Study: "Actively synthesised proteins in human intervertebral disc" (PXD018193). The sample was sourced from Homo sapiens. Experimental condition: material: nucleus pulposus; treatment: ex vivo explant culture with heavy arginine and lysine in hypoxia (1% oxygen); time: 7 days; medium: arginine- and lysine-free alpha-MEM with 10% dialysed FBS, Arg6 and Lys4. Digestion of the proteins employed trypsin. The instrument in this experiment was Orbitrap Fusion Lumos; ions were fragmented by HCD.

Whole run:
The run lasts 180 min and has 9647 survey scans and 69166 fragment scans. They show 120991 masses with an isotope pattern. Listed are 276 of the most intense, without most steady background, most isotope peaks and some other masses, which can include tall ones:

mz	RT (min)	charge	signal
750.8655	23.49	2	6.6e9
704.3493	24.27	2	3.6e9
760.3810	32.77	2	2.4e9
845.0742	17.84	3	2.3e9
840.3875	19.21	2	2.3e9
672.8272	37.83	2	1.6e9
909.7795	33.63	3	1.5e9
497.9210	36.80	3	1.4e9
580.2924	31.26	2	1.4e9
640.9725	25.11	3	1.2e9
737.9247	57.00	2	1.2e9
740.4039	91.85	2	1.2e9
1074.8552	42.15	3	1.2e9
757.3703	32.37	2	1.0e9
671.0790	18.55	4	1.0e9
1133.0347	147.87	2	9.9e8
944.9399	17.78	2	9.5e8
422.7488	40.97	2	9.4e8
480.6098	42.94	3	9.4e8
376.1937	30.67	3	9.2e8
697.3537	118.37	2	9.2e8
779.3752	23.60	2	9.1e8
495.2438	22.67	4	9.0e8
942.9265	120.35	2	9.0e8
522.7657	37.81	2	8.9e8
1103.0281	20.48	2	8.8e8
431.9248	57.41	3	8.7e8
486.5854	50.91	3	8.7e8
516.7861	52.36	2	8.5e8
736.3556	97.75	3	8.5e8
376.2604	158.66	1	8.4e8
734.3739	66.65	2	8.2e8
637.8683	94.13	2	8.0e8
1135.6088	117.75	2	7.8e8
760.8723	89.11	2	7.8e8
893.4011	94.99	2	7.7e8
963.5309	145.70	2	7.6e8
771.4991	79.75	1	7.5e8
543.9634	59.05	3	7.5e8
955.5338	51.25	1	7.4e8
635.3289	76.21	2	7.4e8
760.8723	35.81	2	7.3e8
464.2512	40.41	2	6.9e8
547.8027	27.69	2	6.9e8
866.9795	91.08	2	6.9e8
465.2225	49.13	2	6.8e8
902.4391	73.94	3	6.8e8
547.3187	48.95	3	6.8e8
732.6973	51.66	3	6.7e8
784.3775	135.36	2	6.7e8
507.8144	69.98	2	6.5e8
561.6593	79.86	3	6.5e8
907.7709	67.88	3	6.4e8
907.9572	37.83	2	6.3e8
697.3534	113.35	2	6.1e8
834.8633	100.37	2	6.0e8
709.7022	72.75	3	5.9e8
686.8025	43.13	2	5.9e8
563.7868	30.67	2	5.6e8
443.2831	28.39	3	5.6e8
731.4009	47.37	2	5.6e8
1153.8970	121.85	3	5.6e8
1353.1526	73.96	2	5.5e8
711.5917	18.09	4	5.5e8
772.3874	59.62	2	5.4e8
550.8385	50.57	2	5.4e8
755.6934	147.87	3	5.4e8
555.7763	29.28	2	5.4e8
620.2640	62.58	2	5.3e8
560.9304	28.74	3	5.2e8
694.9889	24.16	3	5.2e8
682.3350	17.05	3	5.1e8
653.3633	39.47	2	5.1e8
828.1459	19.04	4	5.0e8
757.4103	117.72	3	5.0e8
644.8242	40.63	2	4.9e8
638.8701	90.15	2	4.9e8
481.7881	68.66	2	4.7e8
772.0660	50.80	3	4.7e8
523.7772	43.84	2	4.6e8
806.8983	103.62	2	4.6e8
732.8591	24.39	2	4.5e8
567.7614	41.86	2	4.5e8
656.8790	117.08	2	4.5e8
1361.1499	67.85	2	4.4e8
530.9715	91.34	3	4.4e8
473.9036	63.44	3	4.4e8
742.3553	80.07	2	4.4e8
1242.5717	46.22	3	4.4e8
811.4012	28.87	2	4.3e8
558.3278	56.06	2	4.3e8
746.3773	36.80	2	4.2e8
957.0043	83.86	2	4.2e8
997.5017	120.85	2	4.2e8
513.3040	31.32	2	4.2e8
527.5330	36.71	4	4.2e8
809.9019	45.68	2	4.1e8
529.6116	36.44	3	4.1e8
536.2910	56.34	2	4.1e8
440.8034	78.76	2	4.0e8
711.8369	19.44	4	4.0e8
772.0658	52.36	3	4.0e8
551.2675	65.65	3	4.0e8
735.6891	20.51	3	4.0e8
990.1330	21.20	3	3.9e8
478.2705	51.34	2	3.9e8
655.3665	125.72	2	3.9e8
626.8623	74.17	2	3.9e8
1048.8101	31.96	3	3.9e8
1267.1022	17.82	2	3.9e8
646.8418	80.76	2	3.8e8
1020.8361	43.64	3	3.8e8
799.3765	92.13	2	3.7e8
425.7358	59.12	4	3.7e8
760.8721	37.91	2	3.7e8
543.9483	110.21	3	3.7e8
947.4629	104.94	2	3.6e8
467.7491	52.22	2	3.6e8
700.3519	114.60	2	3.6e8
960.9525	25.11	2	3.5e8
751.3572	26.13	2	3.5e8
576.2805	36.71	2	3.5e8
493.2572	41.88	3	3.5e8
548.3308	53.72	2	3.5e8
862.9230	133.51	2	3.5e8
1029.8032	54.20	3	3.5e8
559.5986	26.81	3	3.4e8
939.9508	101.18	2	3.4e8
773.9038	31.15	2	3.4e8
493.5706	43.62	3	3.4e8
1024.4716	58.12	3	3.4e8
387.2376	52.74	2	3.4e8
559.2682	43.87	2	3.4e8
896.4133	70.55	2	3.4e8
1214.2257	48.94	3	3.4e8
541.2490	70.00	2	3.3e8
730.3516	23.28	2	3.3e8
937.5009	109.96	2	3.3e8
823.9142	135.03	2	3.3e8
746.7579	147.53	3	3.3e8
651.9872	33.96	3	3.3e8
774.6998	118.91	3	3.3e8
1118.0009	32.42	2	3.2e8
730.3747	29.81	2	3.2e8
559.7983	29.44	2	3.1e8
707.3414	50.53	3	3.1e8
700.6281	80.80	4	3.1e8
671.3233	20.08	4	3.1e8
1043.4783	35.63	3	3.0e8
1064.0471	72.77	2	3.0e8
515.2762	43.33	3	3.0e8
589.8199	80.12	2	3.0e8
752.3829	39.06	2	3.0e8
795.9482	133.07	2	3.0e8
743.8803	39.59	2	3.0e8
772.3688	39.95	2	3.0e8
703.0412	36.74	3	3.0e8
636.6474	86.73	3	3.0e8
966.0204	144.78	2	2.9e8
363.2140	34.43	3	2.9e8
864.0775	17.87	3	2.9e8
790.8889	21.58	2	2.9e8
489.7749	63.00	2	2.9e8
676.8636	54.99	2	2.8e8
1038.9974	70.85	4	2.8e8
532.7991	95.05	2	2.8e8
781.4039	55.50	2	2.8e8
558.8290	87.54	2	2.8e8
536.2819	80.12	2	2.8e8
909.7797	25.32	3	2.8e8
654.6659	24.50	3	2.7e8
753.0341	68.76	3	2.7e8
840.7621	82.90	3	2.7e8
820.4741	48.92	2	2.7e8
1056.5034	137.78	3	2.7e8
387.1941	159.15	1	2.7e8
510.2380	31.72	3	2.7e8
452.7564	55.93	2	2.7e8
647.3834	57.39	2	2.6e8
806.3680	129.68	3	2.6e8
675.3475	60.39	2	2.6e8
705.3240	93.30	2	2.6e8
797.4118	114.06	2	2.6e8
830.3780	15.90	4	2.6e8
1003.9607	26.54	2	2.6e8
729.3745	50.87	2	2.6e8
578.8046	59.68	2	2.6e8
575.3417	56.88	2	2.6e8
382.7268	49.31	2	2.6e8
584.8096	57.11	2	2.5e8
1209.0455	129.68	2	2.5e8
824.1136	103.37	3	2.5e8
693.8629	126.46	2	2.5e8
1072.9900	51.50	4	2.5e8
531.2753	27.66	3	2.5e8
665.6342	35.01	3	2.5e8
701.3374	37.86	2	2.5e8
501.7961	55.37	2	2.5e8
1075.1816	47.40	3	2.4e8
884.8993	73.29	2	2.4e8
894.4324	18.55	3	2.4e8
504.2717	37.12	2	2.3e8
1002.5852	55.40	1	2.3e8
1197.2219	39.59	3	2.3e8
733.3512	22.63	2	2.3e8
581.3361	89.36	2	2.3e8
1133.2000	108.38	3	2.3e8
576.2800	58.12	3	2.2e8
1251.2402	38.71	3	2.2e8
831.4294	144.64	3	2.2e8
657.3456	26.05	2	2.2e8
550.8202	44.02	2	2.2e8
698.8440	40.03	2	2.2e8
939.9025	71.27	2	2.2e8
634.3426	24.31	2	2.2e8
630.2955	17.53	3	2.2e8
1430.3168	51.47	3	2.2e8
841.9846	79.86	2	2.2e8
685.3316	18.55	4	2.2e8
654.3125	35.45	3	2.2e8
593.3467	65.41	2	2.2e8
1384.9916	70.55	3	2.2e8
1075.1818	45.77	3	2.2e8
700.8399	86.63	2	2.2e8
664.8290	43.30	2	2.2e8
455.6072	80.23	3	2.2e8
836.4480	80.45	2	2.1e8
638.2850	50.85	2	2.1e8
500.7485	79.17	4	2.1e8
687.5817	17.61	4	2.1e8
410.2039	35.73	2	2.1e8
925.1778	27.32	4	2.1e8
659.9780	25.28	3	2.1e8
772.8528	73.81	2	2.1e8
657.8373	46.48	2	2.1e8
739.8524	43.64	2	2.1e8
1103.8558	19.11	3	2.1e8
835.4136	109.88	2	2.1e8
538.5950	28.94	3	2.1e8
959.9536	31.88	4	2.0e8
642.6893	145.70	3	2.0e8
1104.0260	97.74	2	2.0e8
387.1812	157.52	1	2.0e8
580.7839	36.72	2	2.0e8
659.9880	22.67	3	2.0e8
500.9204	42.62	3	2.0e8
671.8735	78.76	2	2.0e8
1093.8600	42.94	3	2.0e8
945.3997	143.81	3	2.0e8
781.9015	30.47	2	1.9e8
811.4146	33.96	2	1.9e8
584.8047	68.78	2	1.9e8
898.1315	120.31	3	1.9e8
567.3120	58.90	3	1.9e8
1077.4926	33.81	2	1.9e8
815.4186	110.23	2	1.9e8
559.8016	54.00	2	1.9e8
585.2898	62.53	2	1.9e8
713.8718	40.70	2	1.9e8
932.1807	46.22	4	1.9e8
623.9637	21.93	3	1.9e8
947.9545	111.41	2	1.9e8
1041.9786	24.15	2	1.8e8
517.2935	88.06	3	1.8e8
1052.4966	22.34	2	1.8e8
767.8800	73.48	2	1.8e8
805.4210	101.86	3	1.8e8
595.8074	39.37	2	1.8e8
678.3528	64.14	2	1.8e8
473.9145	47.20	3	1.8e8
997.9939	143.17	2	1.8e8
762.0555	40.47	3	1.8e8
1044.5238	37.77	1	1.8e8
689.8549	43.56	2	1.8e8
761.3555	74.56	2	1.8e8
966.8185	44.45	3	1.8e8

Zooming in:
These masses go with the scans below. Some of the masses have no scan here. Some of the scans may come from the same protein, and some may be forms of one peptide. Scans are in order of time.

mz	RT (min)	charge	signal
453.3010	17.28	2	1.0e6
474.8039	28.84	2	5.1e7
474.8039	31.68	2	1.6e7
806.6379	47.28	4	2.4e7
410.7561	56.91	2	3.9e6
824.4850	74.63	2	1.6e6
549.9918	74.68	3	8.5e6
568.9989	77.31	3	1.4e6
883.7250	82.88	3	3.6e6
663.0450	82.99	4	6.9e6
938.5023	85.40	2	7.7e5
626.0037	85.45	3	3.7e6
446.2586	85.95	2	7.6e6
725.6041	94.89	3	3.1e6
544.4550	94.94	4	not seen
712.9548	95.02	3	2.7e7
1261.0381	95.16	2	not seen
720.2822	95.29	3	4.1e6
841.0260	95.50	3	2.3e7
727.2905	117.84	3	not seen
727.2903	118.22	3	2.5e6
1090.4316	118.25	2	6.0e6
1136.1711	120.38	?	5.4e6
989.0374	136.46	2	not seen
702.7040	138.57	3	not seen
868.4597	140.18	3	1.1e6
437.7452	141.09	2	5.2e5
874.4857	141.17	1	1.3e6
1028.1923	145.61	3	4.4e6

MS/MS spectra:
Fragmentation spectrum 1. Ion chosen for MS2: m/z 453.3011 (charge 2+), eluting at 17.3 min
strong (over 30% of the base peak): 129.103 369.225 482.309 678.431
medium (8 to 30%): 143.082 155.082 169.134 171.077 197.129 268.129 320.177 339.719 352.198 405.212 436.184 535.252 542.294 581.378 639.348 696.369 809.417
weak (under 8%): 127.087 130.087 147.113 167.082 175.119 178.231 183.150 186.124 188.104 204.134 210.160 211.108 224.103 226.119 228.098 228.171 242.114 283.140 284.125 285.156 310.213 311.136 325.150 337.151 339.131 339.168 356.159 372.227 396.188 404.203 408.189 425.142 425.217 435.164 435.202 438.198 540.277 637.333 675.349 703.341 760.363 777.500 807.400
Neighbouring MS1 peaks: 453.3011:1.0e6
Top candidate: KVPVIPPR
Estimated probability: 99%
Ion assignments: y1 (175.12), y3 (369.23), y4 (482.31), y5 (581.38), y6 (678.43), y6 2+ (339.72), y7 (777.50), b2 (228.17), y3-NH3 (352.20), b2-H2O (210.16), b4-NH3 2+ (204.13), internal PVI (310.21)

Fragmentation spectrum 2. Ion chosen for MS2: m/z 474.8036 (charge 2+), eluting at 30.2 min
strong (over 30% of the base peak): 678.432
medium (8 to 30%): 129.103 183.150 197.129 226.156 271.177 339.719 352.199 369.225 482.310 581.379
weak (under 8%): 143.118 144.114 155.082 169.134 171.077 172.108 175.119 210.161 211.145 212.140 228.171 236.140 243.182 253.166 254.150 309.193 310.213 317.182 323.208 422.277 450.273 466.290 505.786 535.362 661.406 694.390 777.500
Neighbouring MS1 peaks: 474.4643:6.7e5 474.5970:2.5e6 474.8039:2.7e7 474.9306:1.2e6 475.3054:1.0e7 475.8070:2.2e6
Compared with scan 1, the neutral mass is about 43.00 Da heavier. Shared peaks include that scan's y1, y3, y4, y5, y6, y6 2+ and y7. Shifted by that mass: scan 1's b2 to 271.18.
Top candidate: [Carbamyl]-KVPVIPPR
Estimated probability: 90%
Ion assignments: y1 (175.12), y3 (369.23), y4 (482.31), y5 (581.38), y6 (678.43), y6 2+ (339.72), y7 (777.50), b1 (172.11), b2 (271.18), y3-NH3 (352.20), y6-NH3 (661.41), b2-H2O (253.17), b2-NH3 (254.15), b4-NH3 (450.27), a1 (144.11), a2 (243.18), prec-NH3 2+ (466.29), internal VP-CO (169.13), internal IP-CO (183.15), internal VP (197.13), internal IP (211.15), internal PVI (310.21)

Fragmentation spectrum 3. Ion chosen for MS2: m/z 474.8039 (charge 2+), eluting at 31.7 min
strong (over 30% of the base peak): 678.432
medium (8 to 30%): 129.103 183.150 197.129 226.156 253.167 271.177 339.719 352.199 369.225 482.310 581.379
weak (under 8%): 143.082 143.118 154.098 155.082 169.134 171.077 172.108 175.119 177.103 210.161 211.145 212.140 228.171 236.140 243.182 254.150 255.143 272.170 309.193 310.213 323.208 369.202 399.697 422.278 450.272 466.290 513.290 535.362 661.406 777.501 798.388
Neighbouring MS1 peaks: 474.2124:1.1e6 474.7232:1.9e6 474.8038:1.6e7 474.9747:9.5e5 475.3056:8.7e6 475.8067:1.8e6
Same precursor as scan 2, but 2 min later. Shared peaks include that scan's b2, y1, y3, y4, y5, y6, y6 2+ and y7.
Top candidate: [Carbamyl]-KVPVIPPR
Estimated probability: 90%
Ion assignments: y1 (175.12), y2 (272.17), y3 (369.23), y4 (482.31), y5 (581.38), y6 (678.43), y6 2+ (339.72), y7 (777.50), b1 (172.11), b2 (271.18), y2-NH3 (255.14), y3-NH3 (352.20), y6-NH3 (661.41), b2-H2O (253.17), b2-NH3 (254.15), b4-NH3 (450.27), a2 (243.18), prec-NH3 2+ (466.29), internal VP-CO (169.13), internal IP-CO (183.15), internal VP (197.13), internal IP (211.15), internal PVI (310.21)

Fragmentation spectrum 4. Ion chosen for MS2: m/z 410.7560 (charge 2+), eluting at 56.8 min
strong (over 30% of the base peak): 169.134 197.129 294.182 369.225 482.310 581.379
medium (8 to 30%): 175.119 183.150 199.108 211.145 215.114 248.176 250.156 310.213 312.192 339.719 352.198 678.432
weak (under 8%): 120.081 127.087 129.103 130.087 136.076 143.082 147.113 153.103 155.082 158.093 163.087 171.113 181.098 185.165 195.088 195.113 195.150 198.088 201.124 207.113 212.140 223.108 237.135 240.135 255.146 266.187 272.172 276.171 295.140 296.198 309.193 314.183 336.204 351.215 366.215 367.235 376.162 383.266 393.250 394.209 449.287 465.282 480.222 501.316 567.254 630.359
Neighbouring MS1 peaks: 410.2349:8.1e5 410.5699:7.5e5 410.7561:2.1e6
Compared with scan 2, this peptide measures about 128.10 Da lighter. The peaks in common include scan 2's y1, y3, y4, y5, y6 and y6 2+. Moved by the same mass: scan 2's b2 to 143.08 (b1 here).
Top candidate: [Carbamyl]-VPVIPPR
Estimated probability: 90%
Ion assignments: y1 (175.12), y2 (272.17), y3 (369.23), y4 (482.31), y5 (581.38), y6 (678.43), y6 2+ (339.72), b1 (143.08), b2 (240.14), y1-NH3 (158.09), y2-NH3 (255.15), y3-H2O (351.22), y3-NH3 (352.20), y4-NH3 (465.28), a2 (212.14), internal PV-CO (169.13), internal IP-CO (183.15), internal PP (195.11), internal PV (197.13), internal IP (211.15), internal PVI (310.21)

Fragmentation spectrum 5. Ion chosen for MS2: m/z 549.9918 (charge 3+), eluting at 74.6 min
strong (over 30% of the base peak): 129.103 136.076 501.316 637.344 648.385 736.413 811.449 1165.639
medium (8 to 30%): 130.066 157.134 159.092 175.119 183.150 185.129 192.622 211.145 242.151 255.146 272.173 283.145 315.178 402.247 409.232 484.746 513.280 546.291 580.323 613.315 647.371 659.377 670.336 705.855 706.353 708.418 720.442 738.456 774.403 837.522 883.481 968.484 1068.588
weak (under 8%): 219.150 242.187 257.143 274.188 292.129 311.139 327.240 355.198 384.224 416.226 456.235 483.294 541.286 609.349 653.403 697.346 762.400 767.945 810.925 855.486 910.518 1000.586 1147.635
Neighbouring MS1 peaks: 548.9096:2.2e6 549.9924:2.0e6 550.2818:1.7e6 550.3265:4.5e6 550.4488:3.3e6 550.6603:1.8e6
Top candidate: LAGLKPGTVYFVQVR
Estimated probability: 99%
Ion assignments: y1 (175.12), y2 (274.19), y3 (402.25), y4 (501.32), y5 (648.39), y6 (811.45), y7 (910.52), y9 (1068.59), y10 (1165.64), y11 2+ (647.37), y14 2+ (767.95), b2 (185.13), b3 (242.15), b8 (738.46), b9 (837.52), b10 (1000.59), b8-H2O (720.44), a2 (157.13), internal LK (242.19), internal YF-CO (283.15), internal YF (311.14), internal PGTV (355.20), internal KPGT (384.22), immonium Y (136.08)

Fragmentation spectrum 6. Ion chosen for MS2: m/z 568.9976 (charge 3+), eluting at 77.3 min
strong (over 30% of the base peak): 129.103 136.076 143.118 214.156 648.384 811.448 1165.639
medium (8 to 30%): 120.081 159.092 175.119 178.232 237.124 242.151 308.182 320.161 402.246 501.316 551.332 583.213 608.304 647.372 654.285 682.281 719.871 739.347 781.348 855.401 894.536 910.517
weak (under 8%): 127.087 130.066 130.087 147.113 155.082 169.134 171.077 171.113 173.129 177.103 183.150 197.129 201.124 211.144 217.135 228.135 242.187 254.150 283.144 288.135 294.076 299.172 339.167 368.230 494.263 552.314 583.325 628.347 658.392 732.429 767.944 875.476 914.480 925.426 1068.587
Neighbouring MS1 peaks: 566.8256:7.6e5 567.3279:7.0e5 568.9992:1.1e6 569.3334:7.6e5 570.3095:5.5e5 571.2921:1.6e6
Relative to scan 5, the neutral mass is about 57.02 Da heavier. Shared peaks include scan 5's y4, y5, y6, y7, y9, y10, y11 2+ and y14 2+. Shifted by that mass: scan 5's b2 to 242.15, b3 to 299.17, b9 to 894.54.
Top candidate: [Carbamidomethyl]-LAGLKPGTVYFVQVR
Estimated probability: 85%
Other possibilities: none of these (confidence 15%)
Ion assignments: y1 (175.12), y3 (402.25), y4 (501.32), y5 (648.38), y6 (811.45), y7 (910.52), y9 (1068.59), y10 (1165.64), y10 2+ (583.33), y11 2+ (647.37), y13 2+ (732.43), y14 2+ (767.94), b1 (171.11), b2 (242.15), b3 (299.17), b9 (894.54), a1 (143.12), a2 (214.16), internal PG-CO (127.09), internal PG (155.08), internal TV-CO (173.13), internal TV (201.12), internal VQ (228.14), internal LK (242.19), immonium F (120.08), immonium Y (136.08)

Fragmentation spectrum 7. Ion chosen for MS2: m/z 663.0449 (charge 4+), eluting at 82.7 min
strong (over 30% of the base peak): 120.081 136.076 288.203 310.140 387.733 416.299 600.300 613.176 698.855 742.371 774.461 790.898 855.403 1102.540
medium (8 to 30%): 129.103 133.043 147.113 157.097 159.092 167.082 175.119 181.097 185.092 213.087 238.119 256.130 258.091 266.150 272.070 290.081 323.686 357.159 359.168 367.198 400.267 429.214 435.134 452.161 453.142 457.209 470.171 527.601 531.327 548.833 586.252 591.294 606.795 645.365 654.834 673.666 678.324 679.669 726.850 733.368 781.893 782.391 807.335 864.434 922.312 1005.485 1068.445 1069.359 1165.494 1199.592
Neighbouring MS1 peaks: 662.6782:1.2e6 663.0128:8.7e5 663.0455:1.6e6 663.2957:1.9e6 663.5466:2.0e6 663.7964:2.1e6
Top candidate: EC[Carbamidomethyl]YC[Carbamidomethyl]PPDFPSALYC[Carbamidomethyl]DSRN[Deamidated]LRK
Estimated probability: 99%
Ion assignments: y1 (147.11), y3 (416.30), y4 (531.33), y6 (774.46), y6 2+ (387.73), y9 2+ (606.80), y11 2+ (698.86), y12 2+ (742.37), y13 2+ (790.90), y13 3+ (527.60), y14 2+ (864.43), y17 3+ (679.67), b2 (290.08), b3 (453.14), b4 (613.18), b7 (922.31), y1-H2O (129.10), y12-H2O 2+ (733.37), y13-H2O 2+ (781.89), y13-NH3 2+ (782.39), b2-H2O (272.07), b3-H2O (435.13), internal PS-CO (157.10), internal PS-H2O (167.08), internal PS (185.09), internal PD (213.09), internal PSA-H2O (238.12), internal PSA (256.13), internal C[Carbamidomethyl]P (258.09), internal PPD (310.14), internal DSR (359.17), internal PPDF (457.21), internal C[Carbamidomethyl]PPD (470.17), immonium F (120.08), immonium C(cam) (133.04), immonium Y (136.08)

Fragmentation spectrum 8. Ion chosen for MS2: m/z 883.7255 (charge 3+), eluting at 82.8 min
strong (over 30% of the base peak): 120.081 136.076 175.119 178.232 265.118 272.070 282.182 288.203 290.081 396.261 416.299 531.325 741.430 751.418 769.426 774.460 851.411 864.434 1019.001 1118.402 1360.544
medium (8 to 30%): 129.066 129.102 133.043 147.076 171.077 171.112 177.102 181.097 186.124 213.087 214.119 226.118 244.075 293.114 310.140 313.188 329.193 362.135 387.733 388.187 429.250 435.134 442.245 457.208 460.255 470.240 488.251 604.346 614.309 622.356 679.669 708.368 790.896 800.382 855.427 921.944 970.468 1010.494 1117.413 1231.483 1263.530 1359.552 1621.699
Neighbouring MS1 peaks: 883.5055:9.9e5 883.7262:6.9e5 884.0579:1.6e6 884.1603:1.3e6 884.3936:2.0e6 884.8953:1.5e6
Same neutral mass as scan 7, at another charge and at about the same time. Shared peaks include that scan's b2, y3, y4, y6, y6 2+, y13 2+ and y14 2+.
Top candidate: EC[Carbamidomethyl]YC[Carbamidomethyl]PPDFPSALYC[Carbamidomethyl]DSRN[Deamidated]LRK
Estimated probability: 90%
Ion assignments: y3 (416.30), y4 (531.33), y6 (774.46), y6 2+ (387.73), y13 2+ (790.90), y14 2+ (864.43), y15 2+ (921.94), y16 2+ (970.47), y17 2+ (1019.00), b2 (290.08), y1-H2O (129.10), y14-H2O 2+ (855.43), y17-NH3 2+ (1010.49), b2-H2O (272.07), b3-H2O (435.13), internal PPD (310.14), internal PPDF (457.21), immonium F (120.08), immonium C(cam) (133.04), immonium Y (136.08)

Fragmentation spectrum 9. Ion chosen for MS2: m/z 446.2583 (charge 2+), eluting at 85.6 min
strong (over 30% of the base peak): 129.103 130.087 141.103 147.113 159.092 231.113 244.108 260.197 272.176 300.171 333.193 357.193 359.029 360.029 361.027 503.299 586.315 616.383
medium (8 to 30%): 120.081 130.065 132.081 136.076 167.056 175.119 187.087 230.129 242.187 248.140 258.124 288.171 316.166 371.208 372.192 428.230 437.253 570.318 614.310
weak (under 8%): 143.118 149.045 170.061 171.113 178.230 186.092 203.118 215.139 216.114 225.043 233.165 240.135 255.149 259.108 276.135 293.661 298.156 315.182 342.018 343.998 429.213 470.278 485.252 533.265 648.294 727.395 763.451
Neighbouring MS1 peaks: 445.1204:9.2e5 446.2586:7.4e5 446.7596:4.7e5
Top candidate: QFLGWLK
Estimated probability: 99%
Ion assignments: y1 (147.11), y2 (260.20), y4 (503.30), y5 (616.38), y6 (763.45), b2 (276.14), y1-H2O (129.10), y1-NH3 (130.09), y2-H2O (242.19), b2-H2O (258.12), b2-NH3 (259.11), b3-H2O (371.21), b3-NH3 (372.19), b4-H2O (428.23), b4-NH3 (429.21), b5-H2O (614.31), b6-H2O (727.40), a2 (248.14), prec-H2O 2+ (437.25), internal LGW (357.19), internal LGWL (470.28), immonium F (120.08), immonium W (159.09)

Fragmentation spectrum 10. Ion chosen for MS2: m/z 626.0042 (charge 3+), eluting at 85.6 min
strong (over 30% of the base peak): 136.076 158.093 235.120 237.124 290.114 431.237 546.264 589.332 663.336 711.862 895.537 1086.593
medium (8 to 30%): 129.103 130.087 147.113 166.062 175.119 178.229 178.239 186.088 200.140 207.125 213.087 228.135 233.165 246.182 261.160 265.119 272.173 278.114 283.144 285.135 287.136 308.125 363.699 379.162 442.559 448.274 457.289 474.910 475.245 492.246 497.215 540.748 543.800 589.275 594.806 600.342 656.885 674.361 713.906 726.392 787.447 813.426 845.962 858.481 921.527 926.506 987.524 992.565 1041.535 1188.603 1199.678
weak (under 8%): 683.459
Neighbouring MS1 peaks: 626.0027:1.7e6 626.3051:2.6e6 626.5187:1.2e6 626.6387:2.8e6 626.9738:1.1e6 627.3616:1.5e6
Top candidate: NLIIPPSYLTSINQM[Oxidation]R
Estimated probability: 90%
Ion assignments: y1 (175.12), y11 2+ (663.34), y12 2+ (711.86), b2 (228.14), b11 (1199.68), y1-NH3 (158.09), a2 (200.14), immonium Y (136.08)

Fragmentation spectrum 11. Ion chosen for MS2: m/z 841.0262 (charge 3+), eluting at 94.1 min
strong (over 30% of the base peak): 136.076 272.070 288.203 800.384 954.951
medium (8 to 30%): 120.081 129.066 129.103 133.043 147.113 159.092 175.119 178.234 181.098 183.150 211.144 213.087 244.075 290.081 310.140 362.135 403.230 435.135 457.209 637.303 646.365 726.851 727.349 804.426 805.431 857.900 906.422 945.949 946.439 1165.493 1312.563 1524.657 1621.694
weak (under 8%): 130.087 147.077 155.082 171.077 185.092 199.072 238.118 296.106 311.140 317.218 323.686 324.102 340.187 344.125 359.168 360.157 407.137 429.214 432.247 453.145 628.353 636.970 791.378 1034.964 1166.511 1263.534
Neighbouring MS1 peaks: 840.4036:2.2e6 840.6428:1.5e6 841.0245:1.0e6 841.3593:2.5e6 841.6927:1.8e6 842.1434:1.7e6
Compared with scan 7, this peptide measures about 128.09 Da lighter. Shared peaks include scan 7's b2 and b3. Shifted by that mass, divided by the ion's charge: that scan's y3 to 288.20 (y2 here), y4 to 403.23 (y3 here), y6 to 646.37 (y5 here), y6 2+ to 323.69 (y5 2+ here), y13 2+ to 726.85 (y12 2+ here).
Top candidate: EC[Carbamidomethyl]YC[Carbamidomethyl]PPDFPSALYC[Carbamidomethyl]DSRN[Deamidated]LR
Estimated probability: 99%
Ion assignments: y1 (175.12), y2 (288.20), y3 (403.23), y5 (646.37), y5 2+ (323.69), y12 2+ (726.85), y13 2+ (800.38), y14 2+ (857.90), y15 2+ (906.42), y16 2+ (954.95), y17 2+ (1034.96), b2 (290.08), b3 (453.15), y5-H2O (628.35), y13-H2O 2+ (791.38), y16-H2O 2+ (945.95), y16-NH3 2+ (946.44), b2-H2O (272.07), b3-H2O (435.14), internal PS (185.09), internal PD (213.09), internal C[Carbamidomethyl]Y-CO (296.11), internal PPD (310.14), internal C[Carbamidomethyl]Y (324.10), internal DSR (359.17), internal PDF (360.16), internal PPDF (457.21), immonium F (120.08), immonium C(cam) (133.04), immonium Y (136.08), y12 2+ M+1 (727.35)

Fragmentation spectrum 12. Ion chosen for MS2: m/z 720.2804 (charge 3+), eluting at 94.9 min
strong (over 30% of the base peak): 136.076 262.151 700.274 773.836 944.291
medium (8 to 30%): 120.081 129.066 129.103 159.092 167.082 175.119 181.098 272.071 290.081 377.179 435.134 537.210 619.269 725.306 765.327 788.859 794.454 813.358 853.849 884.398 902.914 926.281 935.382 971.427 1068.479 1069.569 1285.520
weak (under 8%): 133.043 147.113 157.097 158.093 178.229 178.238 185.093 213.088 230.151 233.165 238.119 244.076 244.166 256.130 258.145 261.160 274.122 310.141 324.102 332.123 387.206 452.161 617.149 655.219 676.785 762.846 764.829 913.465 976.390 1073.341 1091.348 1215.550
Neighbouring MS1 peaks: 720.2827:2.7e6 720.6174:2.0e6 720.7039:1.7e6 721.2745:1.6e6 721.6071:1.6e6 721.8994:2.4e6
Compared with scan 11, this peptide measures about 362.24 Da lighter. The peaks in common include scan 11's b2 and y1. Moved by the same mass, divided by the ion's charge: that scan's y14 2+ to 676.79 (y11 2+ here), y15 2+ to 725.31 (y12 2+ here), y16 2+ to 773.84 (y13 2+ here), y17 2+ to 853.85 (y14 2+ here).
Top candidate: EC[Carbamidomethyl]YC[Carbamidomethyl]PPDFPSALYC[Carbamidomethyl]DSR and a sodium ion in place of a proton (+21.982 Da), position not fixed by the fragments
Estimated probability: 90%
Ion assignments: y1 (175.12), y2 (262.15), y3 (377.18), y4 (537.21), y5 (700.27), y6 (813.36), y7 (884.40), y8 (971.43), y9 (1068.48), y10 (1215.55), y11 2+ (676.79), y12 2+ (725.31), y13 2+ (773.84), y14 2+ (853.85), y15 2+ (935.38), b2 (290.08), b7 (944.29), y1-NH3 (158.09), y13-H2O 2+ (764.83), y13-NH3 2+ (765.33), b2-H2O (272.07), b3-H2O (435.13), b7-H2O (926.28), b8-H2O (1073.34), internal PS-CO (157.10), internal PS-H2O (167.08), internal PS (185.09), internal PSA-H2O (238.12), internal PSA (256.13), internal C[Carbamidomethyl]Y (324.10), internal PPD[Cation:Na] (332.12), immonium F (120.08), immonium C(cam) (133.04), immonium Y (136.08)

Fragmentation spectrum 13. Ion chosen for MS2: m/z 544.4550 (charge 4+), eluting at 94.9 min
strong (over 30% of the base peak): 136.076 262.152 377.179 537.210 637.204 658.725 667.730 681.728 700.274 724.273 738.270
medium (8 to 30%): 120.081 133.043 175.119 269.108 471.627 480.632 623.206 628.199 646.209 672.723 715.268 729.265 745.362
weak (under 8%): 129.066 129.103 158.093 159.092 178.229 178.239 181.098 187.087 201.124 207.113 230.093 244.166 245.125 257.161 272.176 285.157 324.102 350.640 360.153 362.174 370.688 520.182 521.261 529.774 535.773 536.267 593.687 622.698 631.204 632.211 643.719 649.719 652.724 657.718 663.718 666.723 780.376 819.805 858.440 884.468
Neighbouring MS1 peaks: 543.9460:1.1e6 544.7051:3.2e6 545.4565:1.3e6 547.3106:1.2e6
Top candidate: EC[Carbamidomethyl]YC[Carbamidomethyl]PPDFPSALYC[Carbamidomethyl]DSR plus a calcium ion in place of two protons (+37.947 Da), site not determined
Estimated probability: 40%
Other possibilities: none of these (confidence 60%)
Ion assignments: y1 (175.12), y2 (262.15), y3 (377.18), y4 (537.21), y4 2+ (269.11), y5 (700.27), y5 2+ (350.64), y1-NH3 (158.09), y2-NH3 (245.13), y3-NH3 (360.15), y4-NH3 (520.18), internal C[Carbamidomethyl]Y (324.10), immonium F (120.08), immonium C(cam) (133.04), immonium Y (136.08)

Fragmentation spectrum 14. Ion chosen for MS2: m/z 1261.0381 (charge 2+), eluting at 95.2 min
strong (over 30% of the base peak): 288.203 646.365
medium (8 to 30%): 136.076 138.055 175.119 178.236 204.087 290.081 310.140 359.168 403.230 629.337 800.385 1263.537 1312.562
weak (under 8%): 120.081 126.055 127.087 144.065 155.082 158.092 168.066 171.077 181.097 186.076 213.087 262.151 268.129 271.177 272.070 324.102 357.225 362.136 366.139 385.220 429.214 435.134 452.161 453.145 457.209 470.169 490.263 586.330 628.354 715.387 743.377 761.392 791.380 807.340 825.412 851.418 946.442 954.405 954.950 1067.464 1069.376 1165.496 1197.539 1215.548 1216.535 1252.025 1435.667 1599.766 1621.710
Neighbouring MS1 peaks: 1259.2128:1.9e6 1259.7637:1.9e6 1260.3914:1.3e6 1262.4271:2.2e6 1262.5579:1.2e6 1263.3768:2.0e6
Same neutral mass as scan 11, in a different charge state. Shared peaks include that scan's b2, b3, y1, y2, y3, y5, y13 2+ and y16 2+.
Top candidate: EC[Carbamidomethyl]YC[Carbamidomethyl]PPDFPSALYC[Carbamidomethyl]DSRN[Deamidated]LR
Estimated probability: 99%
Ion assignments: y1 (175.12), y2 (288.20), y3 (403.23), y5 (646.37), y6 (761.39), y13 (1599.77), y13 2+ (800.39), y16 2+ (954.95), b2 (290.08), b3 (453.15), b8 (1069.38), y1-NH3 (158.09), y2-NH3 (271.18), y3-H2O (385.22), y5-H2O (628.35), y5-NH3 (629.34), y6-H2O (743.38), y8-NH3 (1067.46), y12-NH3 (1435.67), y13-H2O 2+ (791.38), y16-NH3 2+ (946.44), b2-H2O (272.07), b3-H2O (435.13), prec-H2O 2+ (1252.03), internal PD (213.09), internal PPD (310.14), internal C[Carbamidomethyl]Y (324.10), internal DSR (359.17), internal PPDF (457.21), internal C[Carbamidomethyl]PPD (470.17), immonium F (120.08), immonium Y (136.08)

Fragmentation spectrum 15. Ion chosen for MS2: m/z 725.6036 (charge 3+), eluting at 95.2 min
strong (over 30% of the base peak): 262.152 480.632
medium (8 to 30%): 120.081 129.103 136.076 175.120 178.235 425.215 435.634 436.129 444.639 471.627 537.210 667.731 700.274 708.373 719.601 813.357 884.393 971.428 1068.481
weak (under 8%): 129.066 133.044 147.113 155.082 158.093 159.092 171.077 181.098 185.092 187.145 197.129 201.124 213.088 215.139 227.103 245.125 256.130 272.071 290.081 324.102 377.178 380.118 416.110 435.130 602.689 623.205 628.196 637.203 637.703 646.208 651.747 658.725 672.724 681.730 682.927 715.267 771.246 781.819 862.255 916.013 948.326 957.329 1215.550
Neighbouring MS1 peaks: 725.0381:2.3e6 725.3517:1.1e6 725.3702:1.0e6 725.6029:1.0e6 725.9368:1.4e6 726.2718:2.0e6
Against scan 12, this peptide measures about 15.97 Da heavier. The peaks in common include scan 12's y3, y4, y5, y6, y7, y8, y9 and y10. Shifted by that mass, divided by the ion's charge: scan 12's y13 2+ to 781.82.
Top candidate: EC[Carbamidomethyl]YC[Carbamidomethyl]PPDFPSALYC[Carbamidomethyl]DSR with a calcium ion in place of two protons (+37.947 Da); the site is not settled
Estimated probability: 90%
Ion assignments: y1 (175.12), y2 (262.15), y3 (377.18), y4 (537.21), y5 (700.27), y6 (813.36), y7 (884.39), y8 (971.43), y9 (1068.48), y10 (1215.55), y13 2+ (781.82), b2 (290.08), y1-NH3 (158.09), y2-NH3 (245.13), b2-H2O (272.07), b3-H2O (435.13), prec-H2O 3+ (719.60), internal PS (185.09), internal PSA (256.13), internal C[Carbamidomethyl]Y (324.10), immonium F (120.08), immonium C(cam) (133.04), immonium Y (136.08)

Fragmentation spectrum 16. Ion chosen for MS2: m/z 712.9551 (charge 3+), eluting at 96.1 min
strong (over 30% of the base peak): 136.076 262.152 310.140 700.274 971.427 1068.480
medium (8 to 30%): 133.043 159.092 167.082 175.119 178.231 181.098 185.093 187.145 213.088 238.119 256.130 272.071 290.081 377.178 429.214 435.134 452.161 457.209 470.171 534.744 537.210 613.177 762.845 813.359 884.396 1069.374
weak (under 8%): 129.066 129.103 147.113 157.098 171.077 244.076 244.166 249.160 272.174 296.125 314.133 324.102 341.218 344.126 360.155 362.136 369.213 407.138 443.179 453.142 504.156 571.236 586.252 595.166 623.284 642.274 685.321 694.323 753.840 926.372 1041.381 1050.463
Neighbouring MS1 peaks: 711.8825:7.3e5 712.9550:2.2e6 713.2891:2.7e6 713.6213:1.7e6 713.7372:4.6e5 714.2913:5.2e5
Relative to scan 12, this peptide measures about 21.98 Da lighter. Shared peaks include scan 12's y2, y3, y4, y5, y6, y7, y8 and y9. Moved by the same mass, divided by the ion's charge: scan 12's y13 2+ to 762.85.
Top candidate: EC[Carbamidomethyl]YC[Carbamidomethyl]PPDFPSALYC[Carbamidomethyl]DSR
Estimated probability: 99%
Ion assignments: y1 (175.12), y2 (262.15), y3 (377.18), y4 (537.21), y5 (700.27), y6 (813.36), y7 (884.40), y8 (971.43), y9 (1068.48), y9 2+ (534.74), y13 2+ (762.85), b2 (290.08), b3 (453.14), b4 (613.18), b8 (1069.37), y3-NH3 (360.16), y9-H2O (1050.46), y13-H2O 2+ (753.84), b2-H2O (272.07), b3-H2O (435.13), b4-H2O (595.17), a8 (1041.38), internal PS-CO (157.10), internal PS-H2O (167.08), internal PS (185.09), internal PD (213.09), internal PSA-H2O (238.12), internal PSA (256.13), internal PPD (310.14), internal C[Carbamidomethyl]Y (324.10), internal PSAL (369.21), internal PPDF (457.21), internal C[Carbamidomethyl]PPD (470.17), immonium C(cam) (133.04), immonium Y (136.08)

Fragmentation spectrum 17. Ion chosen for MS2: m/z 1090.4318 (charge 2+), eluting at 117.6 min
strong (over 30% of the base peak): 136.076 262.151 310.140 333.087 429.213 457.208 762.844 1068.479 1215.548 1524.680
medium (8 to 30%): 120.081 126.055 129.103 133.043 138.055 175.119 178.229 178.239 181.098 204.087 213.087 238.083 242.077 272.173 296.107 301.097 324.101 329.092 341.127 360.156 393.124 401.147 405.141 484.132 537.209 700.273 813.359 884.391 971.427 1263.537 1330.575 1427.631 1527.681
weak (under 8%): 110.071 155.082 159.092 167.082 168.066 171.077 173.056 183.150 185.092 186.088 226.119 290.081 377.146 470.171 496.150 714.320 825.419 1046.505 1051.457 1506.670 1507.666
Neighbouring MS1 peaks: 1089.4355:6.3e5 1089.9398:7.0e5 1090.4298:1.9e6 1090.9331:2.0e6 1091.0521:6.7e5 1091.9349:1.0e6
Against scan 16, this peptide measures about 43.01 Da heavier. Recurring here: that scan's y2, y4, y5, y6, y7, y8, y9 and y13 2+. Moved by the same mass: that scan's b2 to 333.09, b3 to 496.15.
Top candidate: [Carbamyl]-EC[Carbamidomethyl]YC[Carbamidomethyl]PPDFPSALYC[Carbamidomethyl]DSR
Estimated probability: 90%
Ion assignments: y1 (175.12), y2 (262.15), y4 (537.21), y5 (700.27), y6 (813.36), y7 (884.39), y8 (971.43), y9 (1068.48), y10 (1215.55), y11 (1330.58), y12 (1427.63), y12 2+ (714.32), y13 (1524.68), y13 2+ (762.84), b1 (173.06), b2 (333.09), b3 (496.15), y3-NH3 (360.16), y9-NH3 (1051.46), y13-H2O (1506.67), y13-NH3 (1507.67), internal PS-H2O (167.08), internal PS (185.09), internal PD (213.09), internal C[Carbamidomethyl]Y-CO (296.11), internal PPD (310.14), internal C[Carbamidomethyl]Y (324.10), internal PPDF (457.21), internal C[Carbamidomethyl]PPD (470.17), internal C[Carbamidomethyl]YC[Carbamidomethyl] (484.13), immonium F (120.08), immonium C(cam) (133.04), immonium Y (136.08)

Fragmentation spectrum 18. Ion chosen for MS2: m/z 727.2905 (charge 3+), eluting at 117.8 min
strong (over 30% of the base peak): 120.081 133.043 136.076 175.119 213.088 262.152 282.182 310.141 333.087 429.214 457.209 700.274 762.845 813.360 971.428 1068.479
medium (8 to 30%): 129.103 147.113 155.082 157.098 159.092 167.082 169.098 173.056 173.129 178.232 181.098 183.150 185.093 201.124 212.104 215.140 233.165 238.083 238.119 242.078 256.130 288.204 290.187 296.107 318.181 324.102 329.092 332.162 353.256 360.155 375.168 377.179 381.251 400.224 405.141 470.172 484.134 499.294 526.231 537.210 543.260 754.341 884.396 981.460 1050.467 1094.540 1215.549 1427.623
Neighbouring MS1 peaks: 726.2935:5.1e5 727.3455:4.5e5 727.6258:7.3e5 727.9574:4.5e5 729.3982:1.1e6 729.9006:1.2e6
Same neutral mass as scan 17, at another charge and at about the same time. Recurring here: scan 17's y5, y6, y7, y8, y9, y10, y12 and y13 2+.
Top candidate: [Carbamyl]-EC[Carbamidomethyl]YC[Carbamidomethyl]PPDFPSALYC[Carbamidomethyl]DSR
Estimated probability: 90%
Ion assignments: y1 (175.12), y2 (262.15), y3 (377.18), y4 (537.21), y5 (700.27), y6 (813.36), y7 (884.40), y8 (971.43), y9 (1068.48), y10 (1215.55), y12 (1427.62), y13 2+ (762.85), b1 (173.06), b2 (333.09), y3-NH3 (360.16), y9-H2O (1050.47), y9-NH3 2+ (526.23), internal PS-CO (157.10), internal PS-H2O (167.08), internal PS (185.09), internal PD (213.09), internal PSA-H2O (238.12), internal PSA (256.13), internal C[Carbamidomethyl]Y-CO (296.11), internal PPD (310.14), internal C[Carbamidomethyl]Y (324.10), internal FPS (332.16), internal PPDF (457.21), internal C[Carbamidomethyl]PPD (470.17), internal C[Carbamidomethyl]YC[Carbamidomethyl] (484.13), immonium F (120.08), immonium C(cam) (133.04), immonium Y (136.08)

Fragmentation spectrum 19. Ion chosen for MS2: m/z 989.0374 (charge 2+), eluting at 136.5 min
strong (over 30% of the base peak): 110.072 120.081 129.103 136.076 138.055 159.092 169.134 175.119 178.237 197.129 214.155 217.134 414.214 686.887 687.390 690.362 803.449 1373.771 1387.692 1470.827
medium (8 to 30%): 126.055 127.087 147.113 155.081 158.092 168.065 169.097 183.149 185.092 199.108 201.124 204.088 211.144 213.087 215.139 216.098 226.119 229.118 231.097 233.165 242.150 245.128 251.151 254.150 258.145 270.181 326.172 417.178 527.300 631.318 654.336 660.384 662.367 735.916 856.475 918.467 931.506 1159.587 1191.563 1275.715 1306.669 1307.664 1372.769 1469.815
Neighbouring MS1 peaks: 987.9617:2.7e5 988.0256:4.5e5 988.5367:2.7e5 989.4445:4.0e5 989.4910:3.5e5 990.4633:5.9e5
Top candidate: IHYLYLQNNFITELPV
Estimated probability: 90%
Ion assignments: y2 (215.14), b2 (251.15), b3 (414.21), b4 (527.30), b5 (690.36), b6 (803.45), b7 (931.51), b9 (1159.59), b10 (1306.67), y2-H2O (197.13), a5 (662.37), immonium H (110.07), immonium F (120.08), immonium Y (136.08), b10 M+1 (1307.66)

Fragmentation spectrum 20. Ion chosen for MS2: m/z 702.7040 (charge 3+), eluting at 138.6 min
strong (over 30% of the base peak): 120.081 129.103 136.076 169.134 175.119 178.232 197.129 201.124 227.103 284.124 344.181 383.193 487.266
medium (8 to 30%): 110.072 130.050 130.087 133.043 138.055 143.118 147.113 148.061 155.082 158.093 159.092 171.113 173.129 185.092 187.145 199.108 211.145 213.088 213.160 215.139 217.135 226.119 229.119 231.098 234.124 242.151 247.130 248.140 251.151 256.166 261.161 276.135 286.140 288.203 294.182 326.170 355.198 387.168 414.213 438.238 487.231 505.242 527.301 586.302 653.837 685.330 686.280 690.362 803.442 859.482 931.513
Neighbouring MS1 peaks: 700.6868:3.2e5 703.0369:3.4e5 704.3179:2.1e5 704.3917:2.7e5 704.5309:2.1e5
Against scan 19, the neutral mass is about 129.03 Da heavier. Recurring here: scan 19's b2, b3, b4, b5, b6 and b7.
Top candidate: IHYLYLQNNFITELPVE
Estimated probability: 99%
Ion assignments: y1 (148.06), y2 (247.13), y3 (344.18), y5 (586.30), b2 (251.15), b3 (414.21), b4 (527.30), b5 (690.36), b6 (803.44), b7 (931.51), b10 2+ (653.84), y1-H2O (130.05), y2-H2O (229.12), y3-H2O (326.17), immonium H (110.07), immonium F (120.08), immonium Y (136.08)

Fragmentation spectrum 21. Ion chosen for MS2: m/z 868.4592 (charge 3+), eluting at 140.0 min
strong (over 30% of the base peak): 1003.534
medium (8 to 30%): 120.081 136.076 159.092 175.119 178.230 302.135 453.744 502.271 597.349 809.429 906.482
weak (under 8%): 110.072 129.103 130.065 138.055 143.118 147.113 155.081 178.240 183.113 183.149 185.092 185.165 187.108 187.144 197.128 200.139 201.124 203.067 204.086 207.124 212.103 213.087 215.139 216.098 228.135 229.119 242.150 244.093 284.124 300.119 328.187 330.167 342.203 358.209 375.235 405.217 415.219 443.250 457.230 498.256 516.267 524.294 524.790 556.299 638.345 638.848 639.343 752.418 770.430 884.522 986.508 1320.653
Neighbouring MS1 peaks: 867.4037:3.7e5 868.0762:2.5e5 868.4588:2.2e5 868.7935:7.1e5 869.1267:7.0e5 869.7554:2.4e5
Top candidate: SDVLTLDILDVVTTDPPPDVHVSR
Estimated probability: 90%
Ion assignments: y1 (175.12), y5 (597.35), y7 (809.43), y7 2+ (405.22), y8 (906.48), y8 2+ (453.74), y9 (1003.53), y9 2+ (502.27), y12 (1320.65), b2 (203.07), b3 (302.14), b4 (415.22), b5 (516.27), y9-NH3 (986.51), b3-H2O (284.12), b5-H2O (498.26), internal VT-H2O (183.11), internal DP-CO (185.09), internal VS (187.11), internal LT-CO (187.14), internal LT-H2O (197.13), internal VT (201.12), internal DP (213.09), internal LT (215.14), internal LD (229.12), internal DVL (328.19), internal TLD (330.17), internal LDI (342.20), internal LTLD (443.25), internal DILD (457.23), immonium H (110.07)

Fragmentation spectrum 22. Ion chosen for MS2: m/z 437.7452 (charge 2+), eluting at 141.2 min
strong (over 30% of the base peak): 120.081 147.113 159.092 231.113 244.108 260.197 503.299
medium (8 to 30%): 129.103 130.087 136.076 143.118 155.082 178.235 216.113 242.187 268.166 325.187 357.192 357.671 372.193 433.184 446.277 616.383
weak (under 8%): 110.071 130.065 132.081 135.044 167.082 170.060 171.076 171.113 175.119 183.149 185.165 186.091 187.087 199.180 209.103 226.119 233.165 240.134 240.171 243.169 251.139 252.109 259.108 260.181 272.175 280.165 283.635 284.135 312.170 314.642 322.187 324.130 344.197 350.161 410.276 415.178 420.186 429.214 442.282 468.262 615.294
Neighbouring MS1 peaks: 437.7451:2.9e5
Compared with scan 9, this peptide measures about 17.03 Da lighter. Shared peaks include that scan's y1, y2, y4 and y5. Shifted by that mass: scan 9's b2 to 259.11.
Top candidate: [Gln->pyro-Glu]-QFLGWLK
Estimated probability: 99%
Ion assignments: y1 (147.11), y2 (260.20), y3 (446.28), y4 (503.30), y5 (616.38), b2 (259.11), b3 (372.19), b4 (429.21), b5 (615.29), y1-H2O (129.10), y1-NH3 (130.09), y2-H2O (242.19), y2-NH3 (243.17), a2 (231.11), a3 (344.20), internal LG-CO (143.12), internal LG (171.11), internal GW-CO (216.11), internal GW (244.11), internal LGW (357.19), immonium F (120.08), immonium W (159.09)

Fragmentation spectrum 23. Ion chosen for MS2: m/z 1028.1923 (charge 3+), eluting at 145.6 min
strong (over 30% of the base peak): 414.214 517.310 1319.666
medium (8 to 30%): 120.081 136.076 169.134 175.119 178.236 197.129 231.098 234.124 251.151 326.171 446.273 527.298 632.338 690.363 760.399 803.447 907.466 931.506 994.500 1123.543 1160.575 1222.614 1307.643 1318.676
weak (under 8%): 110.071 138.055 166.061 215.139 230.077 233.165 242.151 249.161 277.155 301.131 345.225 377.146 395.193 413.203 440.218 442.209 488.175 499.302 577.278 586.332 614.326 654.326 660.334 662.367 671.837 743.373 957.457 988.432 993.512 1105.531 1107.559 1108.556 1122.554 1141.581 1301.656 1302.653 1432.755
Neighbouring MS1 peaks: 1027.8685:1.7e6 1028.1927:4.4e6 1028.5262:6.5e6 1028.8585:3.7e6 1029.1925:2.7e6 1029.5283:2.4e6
Top candidate: IHYLYLQN[Deamidated]NFITELPVESFQN[Deamidated]ATGLR
Estimated probability: 50%
Other possibilities: IHYLYLQNN[Deamidated]FITELPVESFQN[Deamidated]ATGLR (confidence 45%)
Ion assignments (first sequence): y1 (175.12), y3 (345.23), y4 (446.27), y5 (517.31), y6 (632.34), y7 (760.40), y8 (907.47), y9 (994.50), y10 (1123.54), y11 (1222.61), y12 (1319.67), y12 2+ (660.33), y13 (1432.76), b2 (251.15), b3 (414.21), b4 (527.30), b5 (690.36), b6 (803.45), b7 (931.51), b9 (1160.58), b10 (1307.64), b10 2+ (654.33), y5-H2O (499.30), y6-H2O (614.33), y7-NH3 (743.37), y10-H2O (1105.53), y12-H2O (1301.66), a5 (662.37), internal PV-CO (169.13), internal PV (197.13), internal IT (215.14), internal N[Deamidated]N (230.08), internal TE (231.10), internal LQ (242.15), internal YL-CO (249.16), internal YL (277.16), internal HY (301.13), internal PVE (326.17), internal N[Deamidated]NF (377.15), internal PVES (413.20), internal YLY (440.22), internal HYLY (577.28), immonium H (110.07), immonium F (120.08), immonium Y (136.08), y12-H2O M+1 (1302.65)

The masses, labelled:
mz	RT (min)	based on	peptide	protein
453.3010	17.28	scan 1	KVPVIPPR	PRELP
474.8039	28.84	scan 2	[Carbamyl]-KVPVIPPR	PRELP
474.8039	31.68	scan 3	[Carbamyl]-KVPVIPPR	PRELP
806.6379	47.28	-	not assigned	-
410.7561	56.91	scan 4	[Carbamyl]-VPVIPPR	PRELP
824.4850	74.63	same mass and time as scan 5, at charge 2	LAGLKPGTVYFVQVR	CRLF1
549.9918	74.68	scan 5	LAGLKPGTVYFVQVR	CRLF1
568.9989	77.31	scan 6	[Carbamidomethyl]-LAGLKPGTVYFVQVR	CRLF1
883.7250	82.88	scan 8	EC[Carbamidomethyl]YC[Carbamidomethyl]PPDFPSALYC[Carbamidomethyl]DSRN[Deamidated]LRK	PRELP
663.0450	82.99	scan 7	EC[Carbamidomethyl]YC[Carbamidomethyl]PPDFPSALYC[Carbamidomethyl]DSRN[Deamidated]LRK	PRELP
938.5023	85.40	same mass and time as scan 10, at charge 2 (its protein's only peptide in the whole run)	NLIIPPSYLTSINQM[Oxidation]R	DGKE (rests on one peptide)
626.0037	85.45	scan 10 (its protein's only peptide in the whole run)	NLIIPPSYLTSINQM[Oxidation]R	DGKE (rests on one peptide)
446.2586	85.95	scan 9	QFLGWLK	CRLF1
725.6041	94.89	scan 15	EC[Carbamidomethyl]YC[Carbamidomethyl]PPDFPSALYC[Carbamidomethyl]DSR with a calcium ion in place of two protons (+37.947 Da) (unlocalised)	PRELP
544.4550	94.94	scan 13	EC[Carbamidomethyl]YC[Carbamidomethyl]PPDFPSALYC[Carbamidomethyl]DSR plus a calcium ion in place of two protons (+37.947 Da), site not determined (only a guess)	PRELP, if the peptide is right
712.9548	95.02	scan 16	EC[Carbamidomethyl]YC[Carbamidomethyl]PPDFPSALYC[Carbamidomethyl]DSR	PRELP
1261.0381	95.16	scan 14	EC[Carbamidomethyl]YC[Carbamidomethyl]PPDFPSALYC[Carbamidomethyl]DSRN[Deamidated]LR	PRELP
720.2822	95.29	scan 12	EC[Carbamidomethyl]YC[Carbamidomethyl]PPDFPSALYC[Carbamidomethyl]DSR, carrying a sodium ion in place of a proton (+21.982 Da) at an undetermined site	PRELP
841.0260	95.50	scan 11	EC[Carbamidomethyl]YC[Carbamidomethyl]PPDFPSALYC[Carbamidomethyl]DSRN[Deamidated]LR	PRELP
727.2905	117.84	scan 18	[Carbamyl]-EC[Carbamidomethyl]YC[Carbamidomethyl]PPDFPSALYC[Carbamidomethyl]DSR	PRELP
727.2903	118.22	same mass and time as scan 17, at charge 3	[Carbamyl]-EC[Carbamidomethyl]YC[Carbamidomethyl]PPDFPSALYC[Carbamidomethyl]DSR	PRELP
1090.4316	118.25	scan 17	[Carbamyl]-EC[Carbamidomethyl]YC[Carbamidomethyl]PPDFPSALYC[Carbamidomethyl]DSR	PRELP
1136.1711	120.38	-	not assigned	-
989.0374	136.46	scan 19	IHYLYLQNNFITELPV	PRELP
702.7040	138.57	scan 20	IHYLYLQNNFITELPVE	PRELP
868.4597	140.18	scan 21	SDVLTLDILDVVTTDPPPDVHVSR	CRLF1
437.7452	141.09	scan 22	[Gln->pyro-Glu]-QFLGWLK	CRLF1
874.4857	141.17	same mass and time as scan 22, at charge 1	[Gln->pyro-Glu]-QFLGWLK	CRLF1
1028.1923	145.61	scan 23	IHYLYLQN[Deamidated]NFITELPVESFQN[Deamidated]ATGLR (site uncertain)	PRELP

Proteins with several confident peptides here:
- Scans 1, 2, 3, 4, 7, 8, 11, 12, 14, 15, 16, 17, 18, 19, 20 and 23: 8 peptides of Prolargin (PRELP, P51888). These scans cover residues 76-129 of its 382 residues. Scan 13 may belong here too.
- Scans 5, 6, 9, 21 and 22: 3 peptides of Cytokine receptor-like factor 1 (CRLF1, O75462). These scans cover residues 222-245, 298-312 and 369-375 of its 422 residues.